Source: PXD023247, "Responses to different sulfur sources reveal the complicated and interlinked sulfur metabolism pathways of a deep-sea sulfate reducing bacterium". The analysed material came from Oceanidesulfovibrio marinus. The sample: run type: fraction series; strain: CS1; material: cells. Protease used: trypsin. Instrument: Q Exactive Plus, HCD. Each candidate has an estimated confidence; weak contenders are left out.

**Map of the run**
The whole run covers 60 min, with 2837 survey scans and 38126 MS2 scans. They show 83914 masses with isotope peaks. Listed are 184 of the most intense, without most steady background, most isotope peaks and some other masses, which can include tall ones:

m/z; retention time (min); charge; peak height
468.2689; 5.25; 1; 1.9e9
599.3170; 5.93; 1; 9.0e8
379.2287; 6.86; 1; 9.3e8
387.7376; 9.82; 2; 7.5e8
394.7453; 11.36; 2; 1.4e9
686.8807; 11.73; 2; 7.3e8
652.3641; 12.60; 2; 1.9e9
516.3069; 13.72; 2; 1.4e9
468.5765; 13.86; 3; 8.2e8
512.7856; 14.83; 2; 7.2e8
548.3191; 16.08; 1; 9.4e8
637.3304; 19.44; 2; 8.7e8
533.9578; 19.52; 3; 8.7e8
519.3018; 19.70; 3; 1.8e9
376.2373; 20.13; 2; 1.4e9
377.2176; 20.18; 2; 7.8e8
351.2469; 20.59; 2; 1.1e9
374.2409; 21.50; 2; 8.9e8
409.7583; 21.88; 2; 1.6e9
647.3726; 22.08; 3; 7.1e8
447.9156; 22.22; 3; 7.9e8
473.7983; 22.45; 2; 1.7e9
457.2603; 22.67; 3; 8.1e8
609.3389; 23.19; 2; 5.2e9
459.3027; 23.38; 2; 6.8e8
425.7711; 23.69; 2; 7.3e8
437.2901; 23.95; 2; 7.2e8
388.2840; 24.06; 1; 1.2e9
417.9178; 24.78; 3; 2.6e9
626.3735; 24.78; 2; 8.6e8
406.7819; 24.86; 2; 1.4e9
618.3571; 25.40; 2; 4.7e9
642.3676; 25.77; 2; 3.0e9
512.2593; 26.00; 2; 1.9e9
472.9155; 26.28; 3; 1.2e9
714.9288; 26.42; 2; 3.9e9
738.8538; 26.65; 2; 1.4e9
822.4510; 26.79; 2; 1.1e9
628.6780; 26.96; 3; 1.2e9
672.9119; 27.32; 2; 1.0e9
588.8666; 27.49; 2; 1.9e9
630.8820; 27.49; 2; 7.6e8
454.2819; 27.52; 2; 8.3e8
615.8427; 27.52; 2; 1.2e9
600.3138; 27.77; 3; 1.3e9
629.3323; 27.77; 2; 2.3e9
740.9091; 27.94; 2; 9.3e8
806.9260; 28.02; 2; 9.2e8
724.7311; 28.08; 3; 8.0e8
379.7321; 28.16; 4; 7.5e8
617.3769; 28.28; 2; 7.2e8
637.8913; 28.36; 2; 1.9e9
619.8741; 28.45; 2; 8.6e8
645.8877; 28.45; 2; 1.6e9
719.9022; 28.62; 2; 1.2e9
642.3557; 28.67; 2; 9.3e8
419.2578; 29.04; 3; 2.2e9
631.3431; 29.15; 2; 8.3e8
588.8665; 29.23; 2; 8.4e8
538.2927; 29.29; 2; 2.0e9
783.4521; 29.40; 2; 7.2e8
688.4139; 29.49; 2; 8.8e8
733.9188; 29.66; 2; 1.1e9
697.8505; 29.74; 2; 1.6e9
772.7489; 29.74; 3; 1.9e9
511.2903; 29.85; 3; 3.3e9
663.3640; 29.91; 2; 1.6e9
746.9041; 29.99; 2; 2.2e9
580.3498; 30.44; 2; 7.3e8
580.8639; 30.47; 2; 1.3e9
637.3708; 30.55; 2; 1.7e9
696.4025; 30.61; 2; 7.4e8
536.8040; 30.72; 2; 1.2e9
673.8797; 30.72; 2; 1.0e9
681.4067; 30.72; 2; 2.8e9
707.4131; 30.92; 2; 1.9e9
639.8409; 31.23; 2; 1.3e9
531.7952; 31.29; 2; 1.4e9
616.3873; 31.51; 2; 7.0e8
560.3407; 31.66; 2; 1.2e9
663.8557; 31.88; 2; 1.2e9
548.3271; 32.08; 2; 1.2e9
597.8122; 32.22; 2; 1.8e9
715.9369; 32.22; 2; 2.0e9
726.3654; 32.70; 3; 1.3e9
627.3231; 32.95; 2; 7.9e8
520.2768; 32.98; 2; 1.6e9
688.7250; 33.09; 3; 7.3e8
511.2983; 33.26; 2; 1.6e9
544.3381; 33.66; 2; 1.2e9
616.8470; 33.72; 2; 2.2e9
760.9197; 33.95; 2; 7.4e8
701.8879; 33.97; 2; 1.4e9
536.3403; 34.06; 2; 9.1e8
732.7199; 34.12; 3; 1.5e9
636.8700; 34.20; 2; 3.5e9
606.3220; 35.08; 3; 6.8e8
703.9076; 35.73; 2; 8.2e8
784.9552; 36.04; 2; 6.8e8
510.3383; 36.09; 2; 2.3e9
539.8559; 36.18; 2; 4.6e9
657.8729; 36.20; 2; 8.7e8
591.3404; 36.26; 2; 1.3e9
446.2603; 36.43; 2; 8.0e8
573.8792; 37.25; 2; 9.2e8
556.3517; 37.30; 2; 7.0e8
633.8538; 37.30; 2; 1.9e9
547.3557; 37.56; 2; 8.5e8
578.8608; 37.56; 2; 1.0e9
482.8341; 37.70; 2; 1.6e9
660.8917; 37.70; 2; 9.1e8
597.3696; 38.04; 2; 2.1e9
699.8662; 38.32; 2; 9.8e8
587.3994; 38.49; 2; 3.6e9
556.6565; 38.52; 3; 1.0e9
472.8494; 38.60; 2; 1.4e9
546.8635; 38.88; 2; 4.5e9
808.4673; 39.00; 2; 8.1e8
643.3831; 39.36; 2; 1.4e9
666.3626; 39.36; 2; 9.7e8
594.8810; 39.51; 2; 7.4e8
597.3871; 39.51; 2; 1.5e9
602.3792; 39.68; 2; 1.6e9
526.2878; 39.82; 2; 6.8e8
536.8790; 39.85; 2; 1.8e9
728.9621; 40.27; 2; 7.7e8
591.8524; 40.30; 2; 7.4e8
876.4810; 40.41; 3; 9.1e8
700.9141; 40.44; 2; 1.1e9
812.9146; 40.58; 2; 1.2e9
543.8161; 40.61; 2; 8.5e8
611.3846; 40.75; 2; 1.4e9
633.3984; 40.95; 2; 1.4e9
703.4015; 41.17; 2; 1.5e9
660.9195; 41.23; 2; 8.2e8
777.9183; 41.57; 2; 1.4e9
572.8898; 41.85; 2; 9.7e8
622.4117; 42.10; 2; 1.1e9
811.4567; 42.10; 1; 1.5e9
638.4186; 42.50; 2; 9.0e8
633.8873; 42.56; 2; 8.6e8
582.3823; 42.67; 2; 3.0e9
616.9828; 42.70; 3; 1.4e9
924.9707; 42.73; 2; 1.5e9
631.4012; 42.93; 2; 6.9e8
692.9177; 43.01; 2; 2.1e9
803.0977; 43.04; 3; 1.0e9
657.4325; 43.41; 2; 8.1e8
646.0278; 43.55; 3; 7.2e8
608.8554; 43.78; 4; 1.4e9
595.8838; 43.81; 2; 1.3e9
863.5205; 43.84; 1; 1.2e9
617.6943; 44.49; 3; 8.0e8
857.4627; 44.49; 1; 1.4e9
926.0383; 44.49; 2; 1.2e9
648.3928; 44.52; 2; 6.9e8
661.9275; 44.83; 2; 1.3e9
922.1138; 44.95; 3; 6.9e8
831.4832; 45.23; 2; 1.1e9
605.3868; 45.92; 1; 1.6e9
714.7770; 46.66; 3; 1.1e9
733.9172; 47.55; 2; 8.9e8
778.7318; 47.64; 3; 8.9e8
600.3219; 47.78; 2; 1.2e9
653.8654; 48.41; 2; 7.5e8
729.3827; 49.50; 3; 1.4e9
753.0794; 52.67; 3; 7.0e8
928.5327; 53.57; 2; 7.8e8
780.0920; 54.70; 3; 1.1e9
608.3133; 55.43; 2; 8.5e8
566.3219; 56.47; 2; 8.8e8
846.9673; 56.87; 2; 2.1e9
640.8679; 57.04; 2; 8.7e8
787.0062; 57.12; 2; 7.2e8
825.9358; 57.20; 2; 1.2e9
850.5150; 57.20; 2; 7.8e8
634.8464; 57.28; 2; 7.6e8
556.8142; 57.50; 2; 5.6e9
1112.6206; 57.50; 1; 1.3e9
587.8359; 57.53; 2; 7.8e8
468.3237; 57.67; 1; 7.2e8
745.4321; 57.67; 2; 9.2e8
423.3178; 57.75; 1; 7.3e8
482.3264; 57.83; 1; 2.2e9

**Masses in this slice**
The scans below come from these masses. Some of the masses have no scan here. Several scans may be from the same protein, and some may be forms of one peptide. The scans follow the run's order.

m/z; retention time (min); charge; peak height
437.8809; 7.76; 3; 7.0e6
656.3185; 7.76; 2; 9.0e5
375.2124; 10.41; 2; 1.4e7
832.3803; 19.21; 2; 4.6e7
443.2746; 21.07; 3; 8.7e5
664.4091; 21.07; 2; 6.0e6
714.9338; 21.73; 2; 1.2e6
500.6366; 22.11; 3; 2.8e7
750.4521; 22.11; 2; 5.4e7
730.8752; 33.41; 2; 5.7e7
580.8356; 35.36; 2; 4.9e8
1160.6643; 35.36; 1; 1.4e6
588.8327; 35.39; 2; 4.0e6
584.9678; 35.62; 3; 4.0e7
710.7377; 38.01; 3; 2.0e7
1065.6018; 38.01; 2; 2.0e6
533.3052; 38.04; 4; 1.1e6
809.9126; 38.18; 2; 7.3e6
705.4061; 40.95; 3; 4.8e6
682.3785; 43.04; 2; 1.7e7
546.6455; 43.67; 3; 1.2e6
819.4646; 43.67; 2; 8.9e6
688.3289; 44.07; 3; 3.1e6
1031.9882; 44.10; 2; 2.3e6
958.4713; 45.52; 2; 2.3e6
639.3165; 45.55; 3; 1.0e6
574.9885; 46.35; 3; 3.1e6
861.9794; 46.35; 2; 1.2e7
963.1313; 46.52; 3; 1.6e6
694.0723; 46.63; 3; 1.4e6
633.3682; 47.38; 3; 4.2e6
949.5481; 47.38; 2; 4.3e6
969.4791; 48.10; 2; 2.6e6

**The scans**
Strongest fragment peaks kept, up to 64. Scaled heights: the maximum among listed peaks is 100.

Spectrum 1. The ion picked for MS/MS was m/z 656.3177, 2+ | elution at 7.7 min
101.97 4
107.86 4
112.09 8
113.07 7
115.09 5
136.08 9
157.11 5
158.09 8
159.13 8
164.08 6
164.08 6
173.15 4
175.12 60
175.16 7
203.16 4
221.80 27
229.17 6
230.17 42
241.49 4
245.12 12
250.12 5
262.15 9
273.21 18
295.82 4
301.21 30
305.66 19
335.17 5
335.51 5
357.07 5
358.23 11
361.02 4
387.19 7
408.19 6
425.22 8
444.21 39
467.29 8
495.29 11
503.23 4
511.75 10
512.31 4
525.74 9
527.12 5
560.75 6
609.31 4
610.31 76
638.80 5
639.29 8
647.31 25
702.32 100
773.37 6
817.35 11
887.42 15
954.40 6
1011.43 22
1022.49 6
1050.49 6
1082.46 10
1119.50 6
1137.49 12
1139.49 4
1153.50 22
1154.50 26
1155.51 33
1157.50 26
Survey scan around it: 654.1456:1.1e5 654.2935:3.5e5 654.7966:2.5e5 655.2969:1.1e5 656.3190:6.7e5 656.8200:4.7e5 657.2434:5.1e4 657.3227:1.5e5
Match: (tmt)-AGHDYNYSR
Estimated confidence: 0.99
Next best: n/a
Protein: L-aspartate oxidase (nadB, A0ABX6NBU5)
Annotation: imm. R-NH3 112.09, imm. Y 136.08, y1-H2O 157.11, y1-NH3 158.09, y1 175.12, cleaved tag 230.17, y2-NH3 245.12, y2 262.15, a1 273.21, b1 301.21, b4 2+ 305.66, b2 358.23, b5 2+ 387.19, y3-NH3 408.19, y3 425.22, b6 2+ 444.21, a3 467.29, b3 495.29, b7 2+ 525.74, b8-NH3 2+ 560.75, b4 610.31, precursor-H2O 2+ 647.31, y5 702.32, b5 773.37, y6 817.35, b6 887.42, y7 954.40, y8 1011.43, a7 1022.49, b7 1050.49, b8-H2O 1119.50

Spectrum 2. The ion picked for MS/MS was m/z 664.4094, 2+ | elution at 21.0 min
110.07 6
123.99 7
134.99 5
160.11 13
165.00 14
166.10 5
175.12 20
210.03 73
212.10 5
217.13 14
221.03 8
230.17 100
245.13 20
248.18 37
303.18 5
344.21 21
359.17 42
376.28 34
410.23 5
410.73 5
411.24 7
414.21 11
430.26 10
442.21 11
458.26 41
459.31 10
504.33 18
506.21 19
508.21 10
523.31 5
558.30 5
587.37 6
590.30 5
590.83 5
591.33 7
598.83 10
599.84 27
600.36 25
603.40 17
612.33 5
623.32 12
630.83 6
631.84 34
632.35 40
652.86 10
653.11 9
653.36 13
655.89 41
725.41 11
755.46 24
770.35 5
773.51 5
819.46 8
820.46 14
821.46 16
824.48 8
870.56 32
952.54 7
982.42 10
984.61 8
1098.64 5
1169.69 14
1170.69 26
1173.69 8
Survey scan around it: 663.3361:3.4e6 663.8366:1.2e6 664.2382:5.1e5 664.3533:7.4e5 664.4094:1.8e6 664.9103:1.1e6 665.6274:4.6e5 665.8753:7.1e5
Match: (tmt)-NNPGIVQK(tmt)
Estimated confidence: 0.99
Next best: n/a
Protein: ABC transporter substrate-binding protein (DQK91_19555, A0A6P1ZEQ2)
Annotation: cleaved tag 230.17, b1 344.21, y1 376.28, a2 430.26, b2 458.26, y2 504.33, y3 603.40, b4 612.33, precursor-NH3 2+ 655.89, b5 725.41, y5 773.51, b6 824.48, y6 870.56, b7 952.54, y7 984.61

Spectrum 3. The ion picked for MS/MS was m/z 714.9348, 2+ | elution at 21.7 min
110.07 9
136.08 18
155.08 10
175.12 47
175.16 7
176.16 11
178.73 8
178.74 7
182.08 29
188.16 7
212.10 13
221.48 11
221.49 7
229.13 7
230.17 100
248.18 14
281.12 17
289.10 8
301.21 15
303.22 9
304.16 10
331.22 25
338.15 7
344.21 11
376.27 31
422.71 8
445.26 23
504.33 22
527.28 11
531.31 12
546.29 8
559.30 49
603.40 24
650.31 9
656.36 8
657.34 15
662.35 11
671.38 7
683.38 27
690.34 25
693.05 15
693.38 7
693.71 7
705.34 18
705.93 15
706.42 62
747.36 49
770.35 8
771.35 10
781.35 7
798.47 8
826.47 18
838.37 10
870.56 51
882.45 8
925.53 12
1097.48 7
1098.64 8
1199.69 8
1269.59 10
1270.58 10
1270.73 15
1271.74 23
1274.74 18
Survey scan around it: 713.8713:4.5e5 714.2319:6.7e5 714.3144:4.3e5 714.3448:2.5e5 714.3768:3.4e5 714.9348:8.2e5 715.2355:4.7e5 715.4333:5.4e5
Relative to scan 2, the neutral mass is about 101.05 Da heavier. The peaks in common include scan 2's y1, y2, y3 and y6. Shifted by that mass: scan 2's b1 to 445.26 (b2 here), b2 to 559.30 (b3 here), b5 to 826.47 (b6 here), b6 to 925.53 (b7 here).
Match: (tmt)-TNNPGIVQK(tmt)
Estimated confidence: 0.99
Next best: n/a
Protein: ABC transporter substrate-binding protein (DQK91_19555, A0A6P1ZEQ2)
Annotation: cleaved tag 230.17, a1 303.22, b1 331.22, y1 376.27, b2 445.26, y2 504.33, a3 531.31, b3 559.30, y3 603.40, b4 656.36, precursor-H2O 2+ 705.93, precursor-NH3 2+ 706.42, a6 798.47, b6 826.47, y6 870.56, b7 925.53, y8 1098.64

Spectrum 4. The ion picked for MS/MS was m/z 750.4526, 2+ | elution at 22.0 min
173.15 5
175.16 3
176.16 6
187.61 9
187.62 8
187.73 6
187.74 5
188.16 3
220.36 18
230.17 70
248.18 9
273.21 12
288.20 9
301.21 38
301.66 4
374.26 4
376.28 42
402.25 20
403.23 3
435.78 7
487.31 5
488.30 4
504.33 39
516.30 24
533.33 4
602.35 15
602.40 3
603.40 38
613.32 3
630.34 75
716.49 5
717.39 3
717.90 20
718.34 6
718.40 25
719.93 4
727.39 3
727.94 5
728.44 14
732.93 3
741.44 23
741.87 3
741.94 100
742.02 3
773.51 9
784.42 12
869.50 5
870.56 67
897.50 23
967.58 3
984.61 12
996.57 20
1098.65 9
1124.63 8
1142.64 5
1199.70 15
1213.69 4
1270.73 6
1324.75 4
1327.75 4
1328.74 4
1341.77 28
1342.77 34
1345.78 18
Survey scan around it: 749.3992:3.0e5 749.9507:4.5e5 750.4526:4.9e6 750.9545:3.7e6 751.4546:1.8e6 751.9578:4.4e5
Compared with scan 3, this peptide measures about 71.04 Da heavier. Recurring here: that scan's y1, y2, y3, y6 and y8. Shifted by that mass: scan 3's b1 to 402.25 (b2 here), b2 to 516.30 (b3 here), b3 to 630.34 (b4 here), b4 to 727.39 (b5 here), b6 to 897.50 (b7 here).
Match: (tmt)-ATNNPGIVQK(tmt)
Estimated confidence: 0.99
Next best: n/a
Protein: ABC transporter substrate-binding protein (DQK91_19555, A0A6P1ZEQ2)
Annotation: cleaved tag 230.17, a1 273.21, b1 301.21, a2 374.26, y1 376.28, b2 402.25, y6 2+ 435.78, y2-NH3 487.31, a3 488.30, y2 504.33, b3 516.30, a4 602.35, y3 603.40, b4-NH3 613.32, b4 630.34, y4 716.49, b5 727.39, precursor-H2O 2+ 741.44, precursor-NH3 2+ 741.94, y5 773.51, b6 784.42, a7 869.50, y6 870.56, b7 897.50, y7-NH3 967.58, y7 984.61, b8 996.57, y8 1098.65, b9 1124.63, y9 1199.70

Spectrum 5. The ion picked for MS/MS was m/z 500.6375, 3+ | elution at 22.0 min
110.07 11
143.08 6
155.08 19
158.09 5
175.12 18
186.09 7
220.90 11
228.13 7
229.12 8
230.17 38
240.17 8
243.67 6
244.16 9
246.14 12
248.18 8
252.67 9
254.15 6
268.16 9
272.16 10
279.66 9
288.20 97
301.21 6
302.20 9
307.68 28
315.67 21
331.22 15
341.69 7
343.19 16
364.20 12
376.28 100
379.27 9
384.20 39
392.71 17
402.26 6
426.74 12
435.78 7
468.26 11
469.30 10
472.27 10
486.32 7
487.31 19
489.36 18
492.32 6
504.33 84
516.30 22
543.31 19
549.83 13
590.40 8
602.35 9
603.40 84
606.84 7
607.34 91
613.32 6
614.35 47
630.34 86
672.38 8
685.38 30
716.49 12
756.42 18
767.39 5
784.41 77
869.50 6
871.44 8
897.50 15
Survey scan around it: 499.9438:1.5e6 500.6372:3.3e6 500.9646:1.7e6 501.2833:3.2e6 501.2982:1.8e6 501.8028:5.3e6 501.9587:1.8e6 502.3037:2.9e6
Same neutral mass as scan 4, in a different charge state and at about the same time. Shared peaks include that scan's b4, b6, b7, y1, y2, y3, y4 and y6 2+.
Match: (tmt)-ATNNPGIVQK(tmt)
Estimated confidence: 0.99
Next best: n/a
Protein: ABC transporter substrate-binding protein (DQK91_19555, A0A6P1ZEQ2)
Annotation: int(PG) 155.08, int(VQ) 228.13, cleaved tag 230.17, y2-NH3 2+ 244.16, y2 2+ 252.67, int(PGI) 268.16, b1 301.21, y3 2+ 302.20, y1 376.28, b2 402.26, y6 2+ 435.78, y2-H2O 486.32, y2-NH3 487.31, y2 504.33, b3 516.30, y8 2+ 549.83, a4 602.35, y3 603.40, b4-NH3 613.32, b4 630.34, y4 716.49, a6 756.42, b6-NH3 767.39, b6 784.41, a7 869.50, b7 897.50

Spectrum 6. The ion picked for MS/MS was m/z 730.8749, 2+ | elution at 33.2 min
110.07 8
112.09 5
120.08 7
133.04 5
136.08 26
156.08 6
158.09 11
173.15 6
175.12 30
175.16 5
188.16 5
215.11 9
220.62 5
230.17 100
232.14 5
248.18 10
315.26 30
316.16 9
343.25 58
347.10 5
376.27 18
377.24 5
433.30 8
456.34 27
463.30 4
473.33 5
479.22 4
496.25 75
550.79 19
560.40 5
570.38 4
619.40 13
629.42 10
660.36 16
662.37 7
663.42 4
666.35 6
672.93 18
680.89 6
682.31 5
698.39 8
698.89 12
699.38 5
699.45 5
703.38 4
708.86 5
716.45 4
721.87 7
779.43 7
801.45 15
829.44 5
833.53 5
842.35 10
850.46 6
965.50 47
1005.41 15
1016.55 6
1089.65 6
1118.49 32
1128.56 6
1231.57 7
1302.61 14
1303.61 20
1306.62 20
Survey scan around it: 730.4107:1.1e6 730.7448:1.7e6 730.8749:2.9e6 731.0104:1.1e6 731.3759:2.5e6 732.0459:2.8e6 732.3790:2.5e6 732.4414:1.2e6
Match: (tmt)-ILYC(cam)ADYTGR
Estimated confidence: 0.99
Next best: n/a
Protein: L-aspartate oxidase (nadB, A0ABX6NBU5)
Annotation: imm. R-NH3 112.09, imm. C(cam) 133.04, imm. Y 136.08, y1-NH3 158.09, y1 175.12, y2-NH3 215.11, cleaved tag 230.17, y2 232.14, a1 315.26, y3-NH3 316.16, b1 343.25, int(C(cam)AD) 347.10, b2 456.34, y4-NH3 479.22, y4 496.25, b3 619.40, y6 682.31, precursor-H2O 2+ 721.87, b4 779.43, y7 842.35, b5 850.46, b6 965.50, y8 1005.41, y9 1118.49, b7 1128.56

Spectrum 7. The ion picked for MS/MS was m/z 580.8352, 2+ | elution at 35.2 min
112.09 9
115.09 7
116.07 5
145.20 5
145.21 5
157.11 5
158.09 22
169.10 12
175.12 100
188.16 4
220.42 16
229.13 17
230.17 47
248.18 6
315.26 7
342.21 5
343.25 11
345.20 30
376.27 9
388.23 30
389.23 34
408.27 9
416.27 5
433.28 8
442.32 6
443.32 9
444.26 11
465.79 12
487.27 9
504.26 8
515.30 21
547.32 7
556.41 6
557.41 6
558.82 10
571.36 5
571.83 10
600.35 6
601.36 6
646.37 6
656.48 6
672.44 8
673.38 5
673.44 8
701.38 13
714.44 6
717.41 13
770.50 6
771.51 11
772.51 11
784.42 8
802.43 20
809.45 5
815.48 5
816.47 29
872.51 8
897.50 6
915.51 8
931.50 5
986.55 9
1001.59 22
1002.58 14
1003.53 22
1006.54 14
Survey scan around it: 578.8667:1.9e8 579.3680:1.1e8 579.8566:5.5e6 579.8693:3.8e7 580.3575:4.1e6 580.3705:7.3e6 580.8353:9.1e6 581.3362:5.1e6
Match: (tmt)-DVAWTLAR
Estimated confidence: 0.99
Next best: n/a
Protein: ABC transporter substrate-binding protein (DQK91_19555, A0A6P1ZEQ2)
Annotation: imm. R-NH3 112.09, y1-H2O 157.11, y1-NH3 158.09, y1 175.12, y2-NH3 229.13, cleaved tag 230.17, y3-NH3 342.21, b1 345.20, a2 416.27, b2 444.26, b3 515.30, precursor-H2O 2+ 571.83, y5 646.37, b4 701.38, y6 717.41, b5-H2O 784.42, b5 802.43, y7 816.47, b6-H2O 897.50, b6 915.51, b7 986.55

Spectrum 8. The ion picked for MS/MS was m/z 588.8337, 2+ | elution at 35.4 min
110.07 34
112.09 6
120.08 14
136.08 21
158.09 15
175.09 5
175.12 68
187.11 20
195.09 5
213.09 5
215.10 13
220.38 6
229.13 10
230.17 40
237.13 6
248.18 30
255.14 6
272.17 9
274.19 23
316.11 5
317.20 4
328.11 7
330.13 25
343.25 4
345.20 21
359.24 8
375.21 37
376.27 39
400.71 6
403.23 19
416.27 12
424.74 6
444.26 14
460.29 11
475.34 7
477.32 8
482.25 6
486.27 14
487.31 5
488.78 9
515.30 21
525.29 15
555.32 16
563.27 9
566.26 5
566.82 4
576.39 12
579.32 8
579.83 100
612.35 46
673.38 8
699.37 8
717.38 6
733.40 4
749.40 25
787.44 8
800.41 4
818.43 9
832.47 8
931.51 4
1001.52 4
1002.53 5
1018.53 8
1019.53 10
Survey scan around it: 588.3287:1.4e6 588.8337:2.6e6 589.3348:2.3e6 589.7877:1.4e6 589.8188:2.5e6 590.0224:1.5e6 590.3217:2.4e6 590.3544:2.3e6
Against scan 7, this peptide measures about 16.00 Da heavier. Recurring here: scan 7's b1, b2, b3 and y1. Shifted by that mass: that scan's b4 to 717.38, b5 to 818.43, b6 to 931.51, y6 to 733.40, y7 to 832.47.
Match: (tmt)-DVAW(ox)TLAR
Estimated confidence: 0.90
Next best: n/a
Protein: ABC transporter substrate-binding protein (DQK91_19555, A0A6P1ZEQ2)
Annotation: imm. R-NH3 112.09, y1-NH3 158.09, y1 175.12, y2-NH3 229.13, cleaved tag 230.17, a1 317.20, b1 345.20, y3 359.24, a2 416.27, b2 444.26, y4 460.29, a3 487.31, b3 515.30, precursor-H2O 2+ 579.83, b4-H2O 699.37, b4 717.38, y6 733.40, b5-H2O 800.41, b5 818.43, y7 832.47, b6 931.51

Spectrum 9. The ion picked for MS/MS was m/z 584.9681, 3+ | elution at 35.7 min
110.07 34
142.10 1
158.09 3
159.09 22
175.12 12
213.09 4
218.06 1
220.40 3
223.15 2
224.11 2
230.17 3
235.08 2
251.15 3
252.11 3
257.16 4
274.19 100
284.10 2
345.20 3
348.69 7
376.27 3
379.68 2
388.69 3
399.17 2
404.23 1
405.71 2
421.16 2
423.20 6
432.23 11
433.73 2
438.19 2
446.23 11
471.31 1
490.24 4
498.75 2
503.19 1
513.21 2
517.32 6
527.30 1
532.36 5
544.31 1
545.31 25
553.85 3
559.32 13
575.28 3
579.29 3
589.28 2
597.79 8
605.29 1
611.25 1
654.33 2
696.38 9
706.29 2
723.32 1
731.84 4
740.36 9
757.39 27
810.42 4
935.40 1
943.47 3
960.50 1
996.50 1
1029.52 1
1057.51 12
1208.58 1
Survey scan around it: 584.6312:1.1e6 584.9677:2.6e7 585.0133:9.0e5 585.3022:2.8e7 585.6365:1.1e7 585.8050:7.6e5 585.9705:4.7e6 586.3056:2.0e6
Match: (tmt)-DSIPDWNHLGDVR
Estimated confidence: 0.99
Next best: n/a
Protein: L-aspartate oxidase (nadB, A0ABX6NBU5)
Annotation: imm. H 110.07, y1-NH3 158.09, imm. W 159.09, y1 175.12, int(PD) 213.09, int(HL-CO) 223.15, int(NH-CO) 224.11, cleaved tag 230.17, int(HL) 251.15, int(NH) 252.11, y2-NH3 257.16, y2 274.19, b1 345.20, y6 2+ 348.69, int(PDW) 399.17, a2 404.23, y7 2+ 405.71, int(HLGD) 423.20, b2 432.23, int(WNH) 438.19, y4 446.23, y8-NH3 2+ 490.24, y8 2+ 498.75, int(PDWN) 513.21, a3 517.32, b3-H2O 527.30, b3 545.31, y5 559.32, precursor-NH3 3+ 579.29, b8-NH3 2+ 589.28, b8 2+ 597.79, b9 2+ 654.33, y6 696.38, b11-NH3 2+ 731.84, b11 2+ 740.36, b5 757.39, y7 810.42, b6 943.47, y8 996.50, a7 1029.52, b7 1057.51, y10 1208.58

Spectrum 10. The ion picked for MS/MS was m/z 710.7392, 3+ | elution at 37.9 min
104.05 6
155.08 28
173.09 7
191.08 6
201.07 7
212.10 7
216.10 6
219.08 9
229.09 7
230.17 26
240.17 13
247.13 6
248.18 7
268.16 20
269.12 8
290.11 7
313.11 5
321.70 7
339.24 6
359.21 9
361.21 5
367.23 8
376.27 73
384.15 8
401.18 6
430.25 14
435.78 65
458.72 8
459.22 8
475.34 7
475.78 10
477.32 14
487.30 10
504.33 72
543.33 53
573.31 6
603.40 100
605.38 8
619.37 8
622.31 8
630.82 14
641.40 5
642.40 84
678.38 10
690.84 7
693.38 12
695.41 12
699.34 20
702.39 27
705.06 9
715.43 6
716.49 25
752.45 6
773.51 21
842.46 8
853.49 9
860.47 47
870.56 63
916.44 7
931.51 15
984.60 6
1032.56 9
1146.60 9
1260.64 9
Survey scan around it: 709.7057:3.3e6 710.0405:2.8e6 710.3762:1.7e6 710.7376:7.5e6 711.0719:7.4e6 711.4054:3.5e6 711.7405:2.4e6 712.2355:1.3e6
Compared with scan 5, this peptide measures about 630.31 Da heavier. Shared peaks include scan 5's y1, y2, y3, y4 and y6 2+. Moved by the same mass: scan 5's b1 to 931.51 (b6 here), b2 to 1032.56 (b7 here), b3 to 1146.60 (b8 here), b4 to 1260.64 (b9 here).
Match: (tmt)-EAIVW(diox)ATNNPGIVQK(tmt)
Estimated confidence: 0.90
Next best: n/a
Protein: ABC transporter substrate-binding protein (DQK91_19555, A0A6P1ZEQ2)
Annotation: int(PG) 155.08, int(AT) 173.09, int(NP) 212.10, int(TN) 216.10, int(NN) 229.09, cleaved tag 230.17, int(PGI) 268.16, int(NPG) 269.12, int(W(diox)A) 290.11, b1 359.21, int(PGIV) 367.23, y1 376.27, int(ATNN) 401.18, b2 430.25, y6 2+ 435.78, y2-NH3 487.30, y2 504.33, b3 543.33, y3 603.40, b4 642.40, precursor-NH3 3+ 705.06, y4 716.49, y5 773.51, b5-H2O 842.46, b5 860.47, y6 870.56, b6 931.51, y7 984.60, b7 1032.56, b8 1146.60, b9 1260.64

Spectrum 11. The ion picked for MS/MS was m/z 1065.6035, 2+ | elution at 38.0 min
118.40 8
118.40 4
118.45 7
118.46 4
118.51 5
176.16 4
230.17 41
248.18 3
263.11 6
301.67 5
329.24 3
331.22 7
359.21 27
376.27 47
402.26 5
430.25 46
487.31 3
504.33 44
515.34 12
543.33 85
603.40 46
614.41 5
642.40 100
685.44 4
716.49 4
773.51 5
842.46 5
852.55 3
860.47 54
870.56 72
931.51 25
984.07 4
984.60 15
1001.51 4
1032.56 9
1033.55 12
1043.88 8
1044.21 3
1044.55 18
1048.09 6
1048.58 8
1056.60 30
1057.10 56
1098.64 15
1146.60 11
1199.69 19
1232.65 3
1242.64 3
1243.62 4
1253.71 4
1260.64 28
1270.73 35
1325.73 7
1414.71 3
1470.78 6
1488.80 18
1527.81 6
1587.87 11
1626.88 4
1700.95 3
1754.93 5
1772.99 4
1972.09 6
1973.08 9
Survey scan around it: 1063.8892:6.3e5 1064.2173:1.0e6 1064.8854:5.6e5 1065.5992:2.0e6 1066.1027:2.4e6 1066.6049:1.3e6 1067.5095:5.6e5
The same neutral mass as scan 10, at another charge and at about the same time. Shared peaks include that scan's b9, y1, y2, y3, y4, y5, y6 and y7.
Match: (tmt)-EAIVW(diox)ATNNPGIVQK(tmt)
Estimated confidence: 0.90
Next best: n/a
Protein: ABC transporter substrate-binding protein (DQK91_19555, A0A6P1ZEQ2)
Annotation: cleaved tag 230.17, a1 331.22, b1 359.21, y1 376.27, a2 402.26, b2 430.25, y2-NH3 487.31, y2 504.33, a3 515.34, b3 543.33, y3 603.40, a4 614.41, b4 642.40, y4 716.49, y5 773.51, b5-H2O 842.46, b5 860.47, y6 870.56, b6 931.51, y7 984.60, b7 1032.56, precursor-H2O 2+ 1056.60, precursor-NH3 2+ 1057.10, y8 1098.64, b8 1146.60, y9 1199.69, a9 1232.65, b9-H2O 1242.64, b9-NH3 1243.62, y10-NH3 1253.71, b9 1260.64, y10 1270.73, b11 1414.71, y11-H2O 1470.78, y11 1488.80, b12 1527.81, y12 1587.87, b13 1626.88, y13 1700.95, b14 1754.93

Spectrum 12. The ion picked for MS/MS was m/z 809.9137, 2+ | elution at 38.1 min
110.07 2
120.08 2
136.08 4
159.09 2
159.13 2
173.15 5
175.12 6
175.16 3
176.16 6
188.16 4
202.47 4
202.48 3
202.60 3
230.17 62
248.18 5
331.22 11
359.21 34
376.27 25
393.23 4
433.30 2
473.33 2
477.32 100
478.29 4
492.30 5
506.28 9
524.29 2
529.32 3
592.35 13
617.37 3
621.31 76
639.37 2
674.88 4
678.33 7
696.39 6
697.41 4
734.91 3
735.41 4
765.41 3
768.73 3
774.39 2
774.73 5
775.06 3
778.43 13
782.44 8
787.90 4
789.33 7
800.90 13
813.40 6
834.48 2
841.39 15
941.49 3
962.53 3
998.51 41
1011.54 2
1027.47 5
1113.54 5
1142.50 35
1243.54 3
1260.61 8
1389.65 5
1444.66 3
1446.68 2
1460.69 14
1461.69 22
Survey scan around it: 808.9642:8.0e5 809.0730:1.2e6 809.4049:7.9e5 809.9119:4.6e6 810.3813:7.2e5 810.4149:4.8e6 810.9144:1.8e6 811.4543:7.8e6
Match: (tmt)-EFDGYWDTK(tmt)
Estimated confidence: 0.99
Next best: n/a
Protein: ABC transporter substrate-binding protein (DQK91_19555, A0A6P1ZEQ2)
Annotation: imm. F 120.08, imm. Y 136.08, imm. W 159.09, cleaved tag 230.17, a1 331.22, b1 359.21, y1 376.27, y2 477.32, a2 478.29, b2 506.28, y3 592.35, b3 621.31, b4 678.33, y4 778.43, precursor-H2O 2+ 800.90, a5 813.40, b5 841.39, y5 941.49, y6 998.51, b6 1027.47, y7 1113.54, b7 1142.50, b8 1243.54, y8 1260.61

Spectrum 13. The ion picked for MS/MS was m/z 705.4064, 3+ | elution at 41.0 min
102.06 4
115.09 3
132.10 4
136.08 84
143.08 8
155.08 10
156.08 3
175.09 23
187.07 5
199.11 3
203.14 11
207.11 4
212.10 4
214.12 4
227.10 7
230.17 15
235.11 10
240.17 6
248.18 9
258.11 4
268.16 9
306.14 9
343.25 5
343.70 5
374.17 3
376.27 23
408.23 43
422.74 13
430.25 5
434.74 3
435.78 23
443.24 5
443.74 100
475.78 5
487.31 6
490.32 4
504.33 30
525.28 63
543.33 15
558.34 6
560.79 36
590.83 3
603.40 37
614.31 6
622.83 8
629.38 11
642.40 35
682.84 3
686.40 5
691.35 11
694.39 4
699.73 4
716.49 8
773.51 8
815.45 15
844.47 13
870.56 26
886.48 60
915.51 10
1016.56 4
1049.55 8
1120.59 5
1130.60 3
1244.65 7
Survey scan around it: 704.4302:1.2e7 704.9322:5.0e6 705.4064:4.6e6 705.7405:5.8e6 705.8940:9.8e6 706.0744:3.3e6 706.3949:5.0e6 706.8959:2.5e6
Relative to scan 11, the neutral mass is about 16.00 Da lighter. The peaks in common include that scan's b3, b4, y1, y2, y3, y4, y5 and y6. Moved by the same mass: that scan's b5 to 844.47, b6 to 915.51, b7 to 1016.56, b8 to 1130.60, b9 to 1244.65.
Match: (tmt)-EAIVW(ox)ATNNPGIVQK(tmt)
Estimated confidence: 0.90
Next best: n/a
Protein: ABC transporter substrate-binding protein (DQK91_19555, A0A6P1ZEQ2)
Annotation: imm. E 102.06, cleaved tag 230.17, int(PGI) 268.16, y1 376.27, b2 430.25, y6 2+ 435.78, y2-NH3 487.31, y2 504.33, b3 543.33, y3 603.40, b4 642.40, precursor-NH3 3+ 699.73, y4 716.49, y5 773.51, b5 844.47, y6 870.56, b6 915.51, b7 1016.56, b8 1130.60, b9 1244.65

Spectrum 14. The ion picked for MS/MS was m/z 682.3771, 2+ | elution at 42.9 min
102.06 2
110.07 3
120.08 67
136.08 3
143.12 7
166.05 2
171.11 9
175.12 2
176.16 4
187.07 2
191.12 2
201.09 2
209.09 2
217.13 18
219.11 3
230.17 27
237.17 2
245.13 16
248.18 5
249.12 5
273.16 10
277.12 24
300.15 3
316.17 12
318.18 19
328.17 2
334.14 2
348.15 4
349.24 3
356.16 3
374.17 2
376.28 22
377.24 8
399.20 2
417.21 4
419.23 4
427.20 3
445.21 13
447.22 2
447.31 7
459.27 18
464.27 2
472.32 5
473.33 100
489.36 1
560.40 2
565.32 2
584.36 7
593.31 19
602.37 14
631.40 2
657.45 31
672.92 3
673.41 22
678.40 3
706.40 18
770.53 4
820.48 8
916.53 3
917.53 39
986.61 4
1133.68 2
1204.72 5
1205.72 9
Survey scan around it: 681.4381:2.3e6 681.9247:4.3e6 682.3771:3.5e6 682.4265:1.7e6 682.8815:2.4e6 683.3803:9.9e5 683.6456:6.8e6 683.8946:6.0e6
Match: GLFEPFAEPK(tmt)
Estimated confidence: 0.99
Next best: n/a
Protein: ABC transporter substrate-binding protein (DQK91_19555, A0A6P1ZEQ2)
Annotation: imm. E 102.06, imm. F 120.08, a2 143.12, b2 171.11, int(FA-CO) 191.12, int(AE) 201.09, int(PF-CO) 217.13, int(FA) 219.11, cleaved tag 230.17, int(PF) 245.13, int(FE-CO) 249.12, int(FE) 277.12, int(PFA) 316.17, b3 318.18, int(FAE) 348.15, int(FEP-H2O) 356.16, int(FEP) 374.17, y1 376.28, a4 419.23, int(EPFA) 445.21, b4 447.22, y6 2+ 459.27, y2 473.33, y3-H2O 584.36, y3 602.37, y4 673.41, y5 820.48, y6 917.53

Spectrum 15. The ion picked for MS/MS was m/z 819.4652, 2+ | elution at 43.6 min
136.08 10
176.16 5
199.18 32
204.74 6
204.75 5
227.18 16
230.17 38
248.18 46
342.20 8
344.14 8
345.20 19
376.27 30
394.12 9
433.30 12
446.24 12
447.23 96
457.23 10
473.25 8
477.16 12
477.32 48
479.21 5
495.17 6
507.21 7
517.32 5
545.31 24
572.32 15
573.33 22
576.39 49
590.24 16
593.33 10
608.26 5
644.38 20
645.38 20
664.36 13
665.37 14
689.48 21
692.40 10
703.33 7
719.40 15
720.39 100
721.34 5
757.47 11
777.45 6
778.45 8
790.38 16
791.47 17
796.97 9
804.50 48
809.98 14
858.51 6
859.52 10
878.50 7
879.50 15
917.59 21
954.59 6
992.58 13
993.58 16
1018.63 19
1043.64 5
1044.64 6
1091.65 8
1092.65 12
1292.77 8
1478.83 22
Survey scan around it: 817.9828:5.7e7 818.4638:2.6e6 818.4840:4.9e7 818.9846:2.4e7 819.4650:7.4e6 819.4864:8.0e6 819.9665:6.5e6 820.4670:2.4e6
Match: IIDDYTIDIVTK(tmt)
Estimated confidence: 0.99
Next best: n/a
Protein: ABC transporter substrate-binding protein (DQK91_19555, A0A6P1ZEQ2)
Annotation: imm. Y 136.08, a2 199.18, b2 227.18, cleaved tag 230.17, b3 342.20, int(IDD) 344.14, y1 376.27, int(DDY) 394.12, b4 457.23, y2 477.32, int(DDYT) 495.17, int(IDDY) 507.21, y3 576.39, y4 689.48, b6-H2O 703.33, b6 721.34, y5 804.50, y6 917.59, y7 1018.63

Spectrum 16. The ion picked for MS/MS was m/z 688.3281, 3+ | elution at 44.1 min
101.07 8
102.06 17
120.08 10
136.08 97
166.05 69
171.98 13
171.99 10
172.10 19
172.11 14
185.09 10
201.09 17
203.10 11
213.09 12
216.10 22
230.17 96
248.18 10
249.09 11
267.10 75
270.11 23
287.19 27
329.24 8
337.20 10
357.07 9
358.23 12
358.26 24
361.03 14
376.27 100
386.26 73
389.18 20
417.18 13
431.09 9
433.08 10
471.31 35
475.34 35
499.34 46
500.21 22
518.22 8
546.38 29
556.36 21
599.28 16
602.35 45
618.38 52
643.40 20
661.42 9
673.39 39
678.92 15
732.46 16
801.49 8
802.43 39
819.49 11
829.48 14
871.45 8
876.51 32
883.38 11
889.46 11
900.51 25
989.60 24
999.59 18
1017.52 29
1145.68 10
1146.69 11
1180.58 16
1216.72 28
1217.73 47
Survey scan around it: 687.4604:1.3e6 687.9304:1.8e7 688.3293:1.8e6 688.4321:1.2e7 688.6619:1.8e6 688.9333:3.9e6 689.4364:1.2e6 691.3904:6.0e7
Match: (tmt)-QLMAESQYPDGFTVTM(ox)
Estimated confidence: 0.99
Next best: n/a
Protein: ABC transporter substrate-binding protein (DQK91_19555, A0A6P1ZEQ2)
Annotation: imm. Q 101.07, imm. E 102.06, imm. F 120.08, imm. Y 136.08, y1 166.05, y2-CH4SO 203.10, cleaved tag 230.17, y2-H2O 249.09, y2 267.10, int(PDG) 270.11, b1 358.23, int(QYP) 389.18, int(PDGF) 417.18, b2 471.31, int(PDGFT) 518.22, b3 602.35, b4 673.39, b5 802.43, b6-H2O 871.45, y8 883.38, b6 889.46, b7 1017.52, b8 1180.58

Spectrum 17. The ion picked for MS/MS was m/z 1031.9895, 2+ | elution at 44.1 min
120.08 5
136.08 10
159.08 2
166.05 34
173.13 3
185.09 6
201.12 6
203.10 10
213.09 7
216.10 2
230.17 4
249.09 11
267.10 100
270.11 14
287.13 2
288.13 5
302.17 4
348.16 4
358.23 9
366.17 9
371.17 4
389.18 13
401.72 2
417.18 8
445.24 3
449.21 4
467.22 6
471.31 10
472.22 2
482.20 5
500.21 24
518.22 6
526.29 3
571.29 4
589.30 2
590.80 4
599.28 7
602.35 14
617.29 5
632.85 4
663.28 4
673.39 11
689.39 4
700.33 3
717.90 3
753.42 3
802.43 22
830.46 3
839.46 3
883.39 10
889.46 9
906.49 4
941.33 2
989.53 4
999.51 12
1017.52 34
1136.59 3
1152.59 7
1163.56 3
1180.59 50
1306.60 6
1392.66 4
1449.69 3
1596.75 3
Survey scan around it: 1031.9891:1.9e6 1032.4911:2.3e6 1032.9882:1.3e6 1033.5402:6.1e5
The same neutral mass as scan 16, in a different charge state and at about the same time. The peaks in common include that scan's b4, b5, b6, b7, b8, y1, y2 and y8.
Match: (tmt)-QLMAESQYPDGFTVTM(ox)
Estimated confidence: 0.99
Next best: n/a
Protein: ABC transporter substrate-binding protein (DQK91_19555, A0A6P1ZEQ2)
Annotation: imm. F 120.08, imm. Y 136.08, y1 166.05, int(TV-CO) 173.13, int(PD-CO) 185.09, int(TV) 201.12, y2-CH4SO 203.10, int(PD) 213.09, int(SQ) 216.10, cleaved tag 230.17, y2-H2O 249.09, y2 267.10, int(PDG) 270.11, y3-CH4SO 302.17, y3-H2O 348.16, b1 358.23, y3 366.17, int(QYP) 389.18, int(PDGF) 417.18, y4-H2O 449.21, y4 467.22, b2 471.31, int(PDGFT) 518.22, b3 602.35, int(PDGFTV) 617.29, b4 673.39, b5 802.43, y8 883.39, b6 889.46, a7 989.53, b7-H2O 999.51, b7 1017.52, a8 1152.59, b8-NH3 1163.56, b8 1180.59, b10 1392.66, b11 1449.69, b12 1596.75

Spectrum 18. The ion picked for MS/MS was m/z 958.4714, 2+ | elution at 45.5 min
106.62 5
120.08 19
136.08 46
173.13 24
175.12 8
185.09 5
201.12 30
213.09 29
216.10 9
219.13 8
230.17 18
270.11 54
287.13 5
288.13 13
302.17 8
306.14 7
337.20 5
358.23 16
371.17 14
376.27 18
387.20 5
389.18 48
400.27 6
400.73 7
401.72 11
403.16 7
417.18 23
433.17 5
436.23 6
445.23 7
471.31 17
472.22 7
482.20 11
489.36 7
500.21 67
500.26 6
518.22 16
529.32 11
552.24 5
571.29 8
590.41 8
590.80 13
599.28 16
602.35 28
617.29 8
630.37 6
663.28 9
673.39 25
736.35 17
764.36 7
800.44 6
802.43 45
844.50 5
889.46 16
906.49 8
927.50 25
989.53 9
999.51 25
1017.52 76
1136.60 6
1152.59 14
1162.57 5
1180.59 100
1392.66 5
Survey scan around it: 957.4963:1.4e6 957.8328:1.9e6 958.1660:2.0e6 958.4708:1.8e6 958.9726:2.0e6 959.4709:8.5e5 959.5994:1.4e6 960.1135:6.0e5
Against scan 16, this peptide measures about 147.03 Da lighter. Recurring here: that scan's b1, b2, b3, b4, b5, b6, b7 and b8. Moved by the same mass: scan 16's y8 to 736.35 (y7 here).
Match: (tmt)-QLMAESQYPDGFTVT
Estimated confidence: 0.99
Next best: n/a
Protein: ABC transporter substrate-binding protein (DQK91_19555, A0A6P1ZEQ2)
Annotation: imm. F 120.08, imm. Y 136.08, int(PD-CO) 185.09, y2-H2O 201.12, int(PD) 213.09, int(SQ) 216.10, y2 219.13, cleaved tag 230.17, int(PDG) 270.11, int(GFT-H2O) 288.13, y3-H2O 302.17, int(GFT) 306.14, b1 358.23, int(QYP) 389.18, int(PDGF) 417.18, int(YPDG) 433.17, b2 471.31, int(PDGFT) 518.22, b3 602.35, int(PDGFTV) 617.29, b4 673.39, y7 736.35, b5 802.43, b6 889.46, a7 989.53, b7-H2O 999.51, b7 1017.52, a8 1152.59, b8-H2O 1162.57, b8 1180.59, b10 1392.66

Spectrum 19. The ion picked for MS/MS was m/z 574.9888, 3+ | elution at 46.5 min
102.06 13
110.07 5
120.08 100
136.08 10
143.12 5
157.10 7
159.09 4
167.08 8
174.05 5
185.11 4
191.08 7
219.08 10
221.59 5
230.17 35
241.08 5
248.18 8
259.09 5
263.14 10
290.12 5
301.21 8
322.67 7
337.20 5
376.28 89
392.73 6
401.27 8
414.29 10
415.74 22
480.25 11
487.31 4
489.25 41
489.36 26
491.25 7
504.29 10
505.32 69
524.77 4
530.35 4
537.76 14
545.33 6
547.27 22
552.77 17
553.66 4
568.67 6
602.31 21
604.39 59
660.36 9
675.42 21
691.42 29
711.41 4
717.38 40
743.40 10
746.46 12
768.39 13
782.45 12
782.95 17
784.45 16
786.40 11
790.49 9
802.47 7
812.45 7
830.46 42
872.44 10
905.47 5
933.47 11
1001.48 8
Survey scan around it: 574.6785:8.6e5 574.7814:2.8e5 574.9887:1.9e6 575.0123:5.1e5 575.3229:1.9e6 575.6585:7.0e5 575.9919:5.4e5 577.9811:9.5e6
Match: (tmt)-AIMDGLM(ox)AAVEK(tmt)
Estimated confidence: 0.99
Next best: n/a
Protein: L-aspartate oxidase (nadB, A0ABX6NBU5)
Annotation: imm. E 102.06, cleaved tag 230.17, int(M(ox)AA) 290.12, b1 301.21, y1 376.28, b2 414.29, y2-H2O 487.31, y2 505.32, b3 545.33, precursor-CH4SO 3+ 553.66, y3 604.39, b4 660.36, y4 675.42, b5 717.38, y5 746.46, a6 802.47, b6-H2O 812.45, b6 830.46

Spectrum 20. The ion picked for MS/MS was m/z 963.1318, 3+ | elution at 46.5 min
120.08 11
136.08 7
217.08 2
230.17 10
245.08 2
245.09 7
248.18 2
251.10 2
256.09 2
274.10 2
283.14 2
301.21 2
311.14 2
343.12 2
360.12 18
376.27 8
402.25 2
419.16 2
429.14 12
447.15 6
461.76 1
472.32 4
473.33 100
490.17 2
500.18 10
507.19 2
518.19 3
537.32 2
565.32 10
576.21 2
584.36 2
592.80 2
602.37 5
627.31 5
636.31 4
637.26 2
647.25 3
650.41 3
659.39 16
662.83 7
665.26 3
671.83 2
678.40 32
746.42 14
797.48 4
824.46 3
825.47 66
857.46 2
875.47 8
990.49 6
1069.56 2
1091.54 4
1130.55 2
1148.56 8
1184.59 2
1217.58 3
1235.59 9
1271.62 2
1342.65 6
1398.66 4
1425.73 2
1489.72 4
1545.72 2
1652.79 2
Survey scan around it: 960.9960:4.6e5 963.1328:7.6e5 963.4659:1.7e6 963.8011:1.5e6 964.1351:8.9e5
Match: (tmt)-ATYIFPM(ox)DSAFYSGTDESGEPK(tmt)
Estimated confidence: 0.99
Next best: n/a
Protein: ABC transporter substrate-binding protein (DQK91_19555, A0A6P1ZEQ2)
Annotation: imm. F 120.08, imm. Y 136.08, int(TD) 217.08, cleaved tag 230.17, int(DE) 245.08, int(PM(ox)) 245.09, int(YS) 251.10, int(DSA-H2O) 256.09, int(DSA) 274.10, int(FY-CO) 283.14, b1 301.21, int(FY) 311.14, int(PM(ox)D) 360.12, y1 376.27, b2 402.25, int(PM(ox)DS) 447.15, y2 473.33, int(FPM(ox)D) 507.19, int(PM(ox)DSA) 518.19, a3 537.32, b3 565.32, y3-H2O 584.36, y3 602.37, a4 650.41, y4 659.39, int(PM(ox)DSAF) 665.26, b4 678.40, y5 746.42, a5 797.48, b5 825.47, y6-H2O 857.46, y6 875.47, y7 990.49, b7 1069.56, y8 1091.54, y9-H2O 1130.55, y9 1148.56, b8 1184.59, y10-H2O 1217.58, y10 1235.59, b9 1271.62, b10 1342.65, y11 1398.66, b11-CH4SO 1425.73, b11 1489.72, y12 1545.72, b12 1652.79

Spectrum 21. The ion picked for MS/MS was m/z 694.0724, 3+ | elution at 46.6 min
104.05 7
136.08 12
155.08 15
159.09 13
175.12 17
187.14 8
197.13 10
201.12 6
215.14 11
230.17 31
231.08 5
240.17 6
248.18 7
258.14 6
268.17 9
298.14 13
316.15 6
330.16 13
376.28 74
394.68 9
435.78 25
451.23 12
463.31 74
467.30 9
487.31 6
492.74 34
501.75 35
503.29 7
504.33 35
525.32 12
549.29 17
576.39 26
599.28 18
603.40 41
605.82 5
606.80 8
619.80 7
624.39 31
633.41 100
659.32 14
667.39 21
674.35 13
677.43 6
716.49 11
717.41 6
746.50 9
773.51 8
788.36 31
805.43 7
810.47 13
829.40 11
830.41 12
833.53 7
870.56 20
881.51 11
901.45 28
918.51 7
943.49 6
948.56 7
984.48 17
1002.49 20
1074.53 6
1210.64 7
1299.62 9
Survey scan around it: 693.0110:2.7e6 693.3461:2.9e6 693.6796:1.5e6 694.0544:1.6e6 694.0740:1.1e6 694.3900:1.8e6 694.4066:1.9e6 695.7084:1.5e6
Relative to scan 13, this peptide measures about 34.00 Da lighter. Shared peaks include that scan's y1, y2, y3, y4, y5, y6 and y6 2+. Shifted by that mass: that scan's b5 to 810.47, b6 to 881.51, b9 to 1210.64.
Match: (tmt)-E(-h2o)AIVWATNNPGIVQK(tmt)
Estimated confidence: 0.85
Next best: something else - 0.15
Protein: ABC transporter substrate-binding protein (DQK91_19555, A0A6P1ZEQ2)
Annotation: imm. W 159.09, cleaved tag 230.17, int(PGI) 268.17, y1 376.28, y6 2+ 435.78, y2-NH3 487.31, y2 504.33, b3 525.32, y3 603.40, b4 624.39, y4 716.49, y5 773.51, b5 810.47, y6 870.56, b6 881.51, b9 1210.64

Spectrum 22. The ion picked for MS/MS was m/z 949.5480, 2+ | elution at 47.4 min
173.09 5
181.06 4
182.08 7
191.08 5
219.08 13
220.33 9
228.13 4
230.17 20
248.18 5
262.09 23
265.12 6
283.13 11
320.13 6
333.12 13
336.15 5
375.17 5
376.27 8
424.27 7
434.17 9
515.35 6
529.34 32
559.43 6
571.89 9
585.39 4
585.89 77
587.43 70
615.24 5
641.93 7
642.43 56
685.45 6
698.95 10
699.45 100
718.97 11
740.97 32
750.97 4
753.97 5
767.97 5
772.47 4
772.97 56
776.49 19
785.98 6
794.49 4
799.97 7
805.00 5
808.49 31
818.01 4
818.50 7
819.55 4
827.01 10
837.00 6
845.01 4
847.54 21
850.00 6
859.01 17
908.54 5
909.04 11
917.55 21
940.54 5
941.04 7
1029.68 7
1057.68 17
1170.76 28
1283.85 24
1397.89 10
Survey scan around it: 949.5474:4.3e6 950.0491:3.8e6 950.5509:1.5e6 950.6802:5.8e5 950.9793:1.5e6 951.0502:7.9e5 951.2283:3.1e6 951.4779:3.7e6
Match: (tmt)-K(tmt)PYPLLLNM(ox)ATY
Estimated confidence: 0.99
Next best: n/a
Protein: ABC transporter substrate-binding protein (DQK91_19555, A0A6P1ZEQ2)
Annotation: int(AT) 173.09, y1 182.08, int(M(ox)A-CO) 191.08, int(M(ox)A) 219.08, int(LN) 228.13, cleaved tag 230.17, int(NM(ox)) 262.09, y2-H2O 265.12, y2 283.13, int(M(ox)AT) 320.13, int(NM(ox)A) 333.12, y3-H2O 336.15, int(LNM(ox)) 375.17, int(NM(ox)AT) 434.17, a1 559.43, b6 2+ 585.89, b1 587.43, y5 615.24, b7 2+ 642.43, b8 2+ 699.45, b9 2+ 772.97, b10-NH3 2+ 799.97, b10 2+ 808.49, a3 819.55, b3 847.54, b11-H2O 2+ 850.00, b11 2+ 859.01, precursor-CH4SO 2+ 917.55, precursor-H2O 2+ 940.54, precursor-NH3 2+ 941.04, a5 1029.68, b5 1057.68, b6 1170.76, b7 1283.85, b8 1397.89

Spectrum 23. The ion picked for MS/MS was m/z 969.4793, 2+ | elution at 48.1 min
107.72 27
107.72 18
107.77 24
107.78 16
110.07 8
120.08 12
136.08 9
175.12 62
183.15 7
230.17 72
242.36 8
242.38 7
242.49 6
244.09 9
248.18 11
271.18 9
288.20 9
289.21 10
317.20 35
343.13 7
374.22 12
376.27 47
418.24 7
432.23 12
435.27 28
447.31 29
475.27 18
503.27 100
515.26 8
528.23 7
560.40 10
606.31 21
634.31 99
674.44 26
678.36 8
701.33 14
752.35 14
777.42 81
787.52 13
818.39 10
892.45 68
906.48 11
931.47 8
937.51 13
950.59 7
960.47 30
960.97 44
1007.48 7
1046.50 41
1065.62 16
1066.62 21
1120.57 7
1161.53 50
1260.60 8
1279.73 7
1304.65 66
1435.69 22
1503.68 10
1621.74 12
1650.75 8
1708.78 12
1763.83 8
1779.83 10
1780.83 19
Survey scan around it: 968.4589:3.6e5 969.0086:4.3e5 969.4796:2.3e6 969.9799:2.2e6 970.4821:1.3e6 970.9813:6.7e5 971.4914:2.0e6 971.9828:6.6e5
Match: (tmt)-SGEMPSLDDVNEFIR
Estimated confidence: 0.99
Next best: n/a
Protein: GAK system XXXCH domain-containing protein (DQK91_04140, A0A6P1ZJW0)
Annotation: imm. F 120.08, y1 175.12, cleaved tag 230.17, int(NE) 244.09, y2-NH3 271.18, y2 288.20, a1 289.21, b1 317.20, b2 374.22, y3-NH3 418.24, y3 435.27, a3 475.27, b3 503.27, int(PSLDD) 528.23, a4 606.31, b4 634.31, y5 678.36, y6 777.42, b6 818.39, y7 892.45, b7 931.47, precursor-H2O 2+ 960.47, precursor-NH3 2+ 960.97, y8 1007.48, b8 1046.50, y9 1120.57, b9 1161.53, b10 1260.60, y11 1304.65, y12 1435.69, b12 1503.68, y14 1621.74, b13 1650.75, b14 1763.83

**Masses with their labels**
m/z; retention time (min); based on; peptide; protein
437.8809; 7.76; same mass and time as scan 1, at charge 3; (tmt)-AGHDYNYSR; nadB
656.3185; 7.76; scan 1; (tmt)-AGHDYNYSR; nadB
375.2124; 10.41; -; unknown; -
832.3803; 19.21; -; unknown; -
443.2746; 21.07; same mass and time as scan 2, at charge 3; (tmt)-NNPGIVQK(tmt); ABC transporter substrate-binding protein (A0A6P1ZEQ2)
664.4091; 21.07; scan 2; (tmt)-NNPGIVQK(tmt); ABC transporter substrate-binding protein (A0A6P1ZEQ2)
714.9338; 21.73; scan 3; (tmt)-TNNPGIVQK(tmt); ABC transporter substrate-binding protein (A0A6P1ZEQ2)
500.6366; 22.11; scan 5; (tmt)-ATNNPGIVQK(tmt); ABC transporter substrate-binding protein (A0A6P1ZEQ2)
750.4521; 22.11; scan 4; (tmt)-ATNNPGIVQK(tmt); ABC transporter substrate-binding protein (A0A6P1ZEQ2)
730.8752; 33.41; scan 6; (tmt)-ILYC(cam)ADYTGR; nadB
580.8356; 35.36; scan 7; (tmt)-DVAWTLAR; ABC transporter substrate-binding protein (A0A6P1ZEQ2)
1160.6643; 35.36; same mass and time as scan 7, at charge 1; (tmt)-DVAWTLAR; ABC transporter substrate-binding protein (A0A6P1ZEQ2)
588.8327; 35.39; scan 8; (tmt)-DVAW(ox)TLAR; ABC transporter substrate-binding protein (A0A6P1ZEQ2)
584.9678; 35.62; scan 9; (tmt)-DSIPDWNHLGDVR; nadB
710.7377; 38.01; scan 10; (tmt)-EAIVW(diox)ATNNPGIVQK(tmt); ABC transporter substrate-binding protein (A0A6P1ZEQ2)
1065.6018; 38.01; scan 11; (tmt)-EAIVW(diox)ATNNPGIVQK(tmt); ABC transporter substrate-binding protein (A0A6P1ZEQ2)
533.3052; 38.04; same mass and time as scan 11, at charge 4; (tmt)-EAIVW(diox)ATNNPGIVQK(tmt); ABC transporter substrate-binding protein (A0A6P1ZEQ2)
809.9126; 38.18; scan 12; (tmt)-EFDGYWDTK(tmt); ABC transporter substrate-binding protein (A0A6P1ZEQ2)
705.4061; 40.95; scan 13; (tmt)-EAIVW(ox)ATNNPGIVQK(tmt); ABC transporter substrate-binding protein (A0A6P1ZEQ2)
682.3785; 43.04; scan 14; GLFEPFAEPK(tmt); ABC transporter substrate-binding protein (A0A6P1ZEQ2)
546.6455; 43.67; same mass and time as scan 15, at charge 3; IIDDYTIDIVTK(tmt); ABC transporter substrate-binding protein (A0A6P1ZEQ2)
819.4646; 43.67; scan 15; IIDDYTIDIVTK(tmt); ABC transporter substrate-binding protein (A0A6P1ZEQ2)
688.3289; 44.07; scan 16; (tmt)-QLMAESQYPDGFTVTM(ox); ABC transporter substrate-binding protein (A0A6P1ZEQ2)
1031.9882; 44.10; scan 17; (tmt)-QLMAESQYPDGFTVTM(ox); ABC transporter substrate-binding protein (A0A6P1ZEQ2)
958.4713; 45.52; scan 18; (tmt)-QLMAESQYPDGFTVT; ABC transporter substrate-binding protein (A0A6P1ZEQ2)
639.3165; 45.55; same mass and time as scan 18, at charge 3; (tmt)-QLMAESQYPDGFTVT; ABC transporter substrate-binding protein (A0A6P1ZEQ2)
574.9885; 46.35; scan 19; (tmt)-AIMDGLM(ox)AAVEK(tmt); nadB
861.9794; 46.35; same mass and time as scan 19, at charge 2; (tmt)-AIMDGLM(ox)AAVEK(tmt); nadB
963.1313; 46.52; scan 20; (tmt)-ATYIFPM(ox)DSAFYSGTDESGEPK(tmt); ABC transporter substrate-binding protein (A0A6P1ZEQ2)
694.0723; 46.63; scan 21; (tmt)-E(-h2o)AIVWATNNPGIVQK(tmt); ABC transporter substrate-binding protein (A0A6P1ZEQ2)
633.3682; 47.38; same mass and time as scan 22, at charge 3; (tmt)-K(tmt)PYPLLLNM(ox)ATY; ABC transporter substrate-binding protein (A0A6P1ZEQ2)
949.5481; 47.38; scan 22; (tmt)-K(tmt)PYPLLLNM(ox)ATY; ABC transporter substrate-binding protein (A0A6P1ZEQ2)
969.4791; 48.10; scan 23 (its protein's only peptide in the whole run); (tmt)-SGEMPSLDDVNEFIR; GAK system XXXCH domain-containing protein (A0A6P1ZJW0) (rests on one peptide)

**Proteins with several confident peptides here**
- Scans 1, 6, 9 and 19: 4 peptides of L-aspartate oxidase (nadB, A0ABX6NBU5). These scans cover residues 73-81, 130-151 and 432-444 of its 534 residues.
- Scans 2, 3, 4, 5, 7, 8, 10, 11, 12, 13, 14, 15, 16, 17, 18, 20, 21 and 22: 12 peptides of ABC transporter substrate-binding protein (DQK91_19555, A0A6P1ZEQ2). These scans cover residues 102-109, 118-170, 206-214, 292-306 and 341-356 of its 516 residues.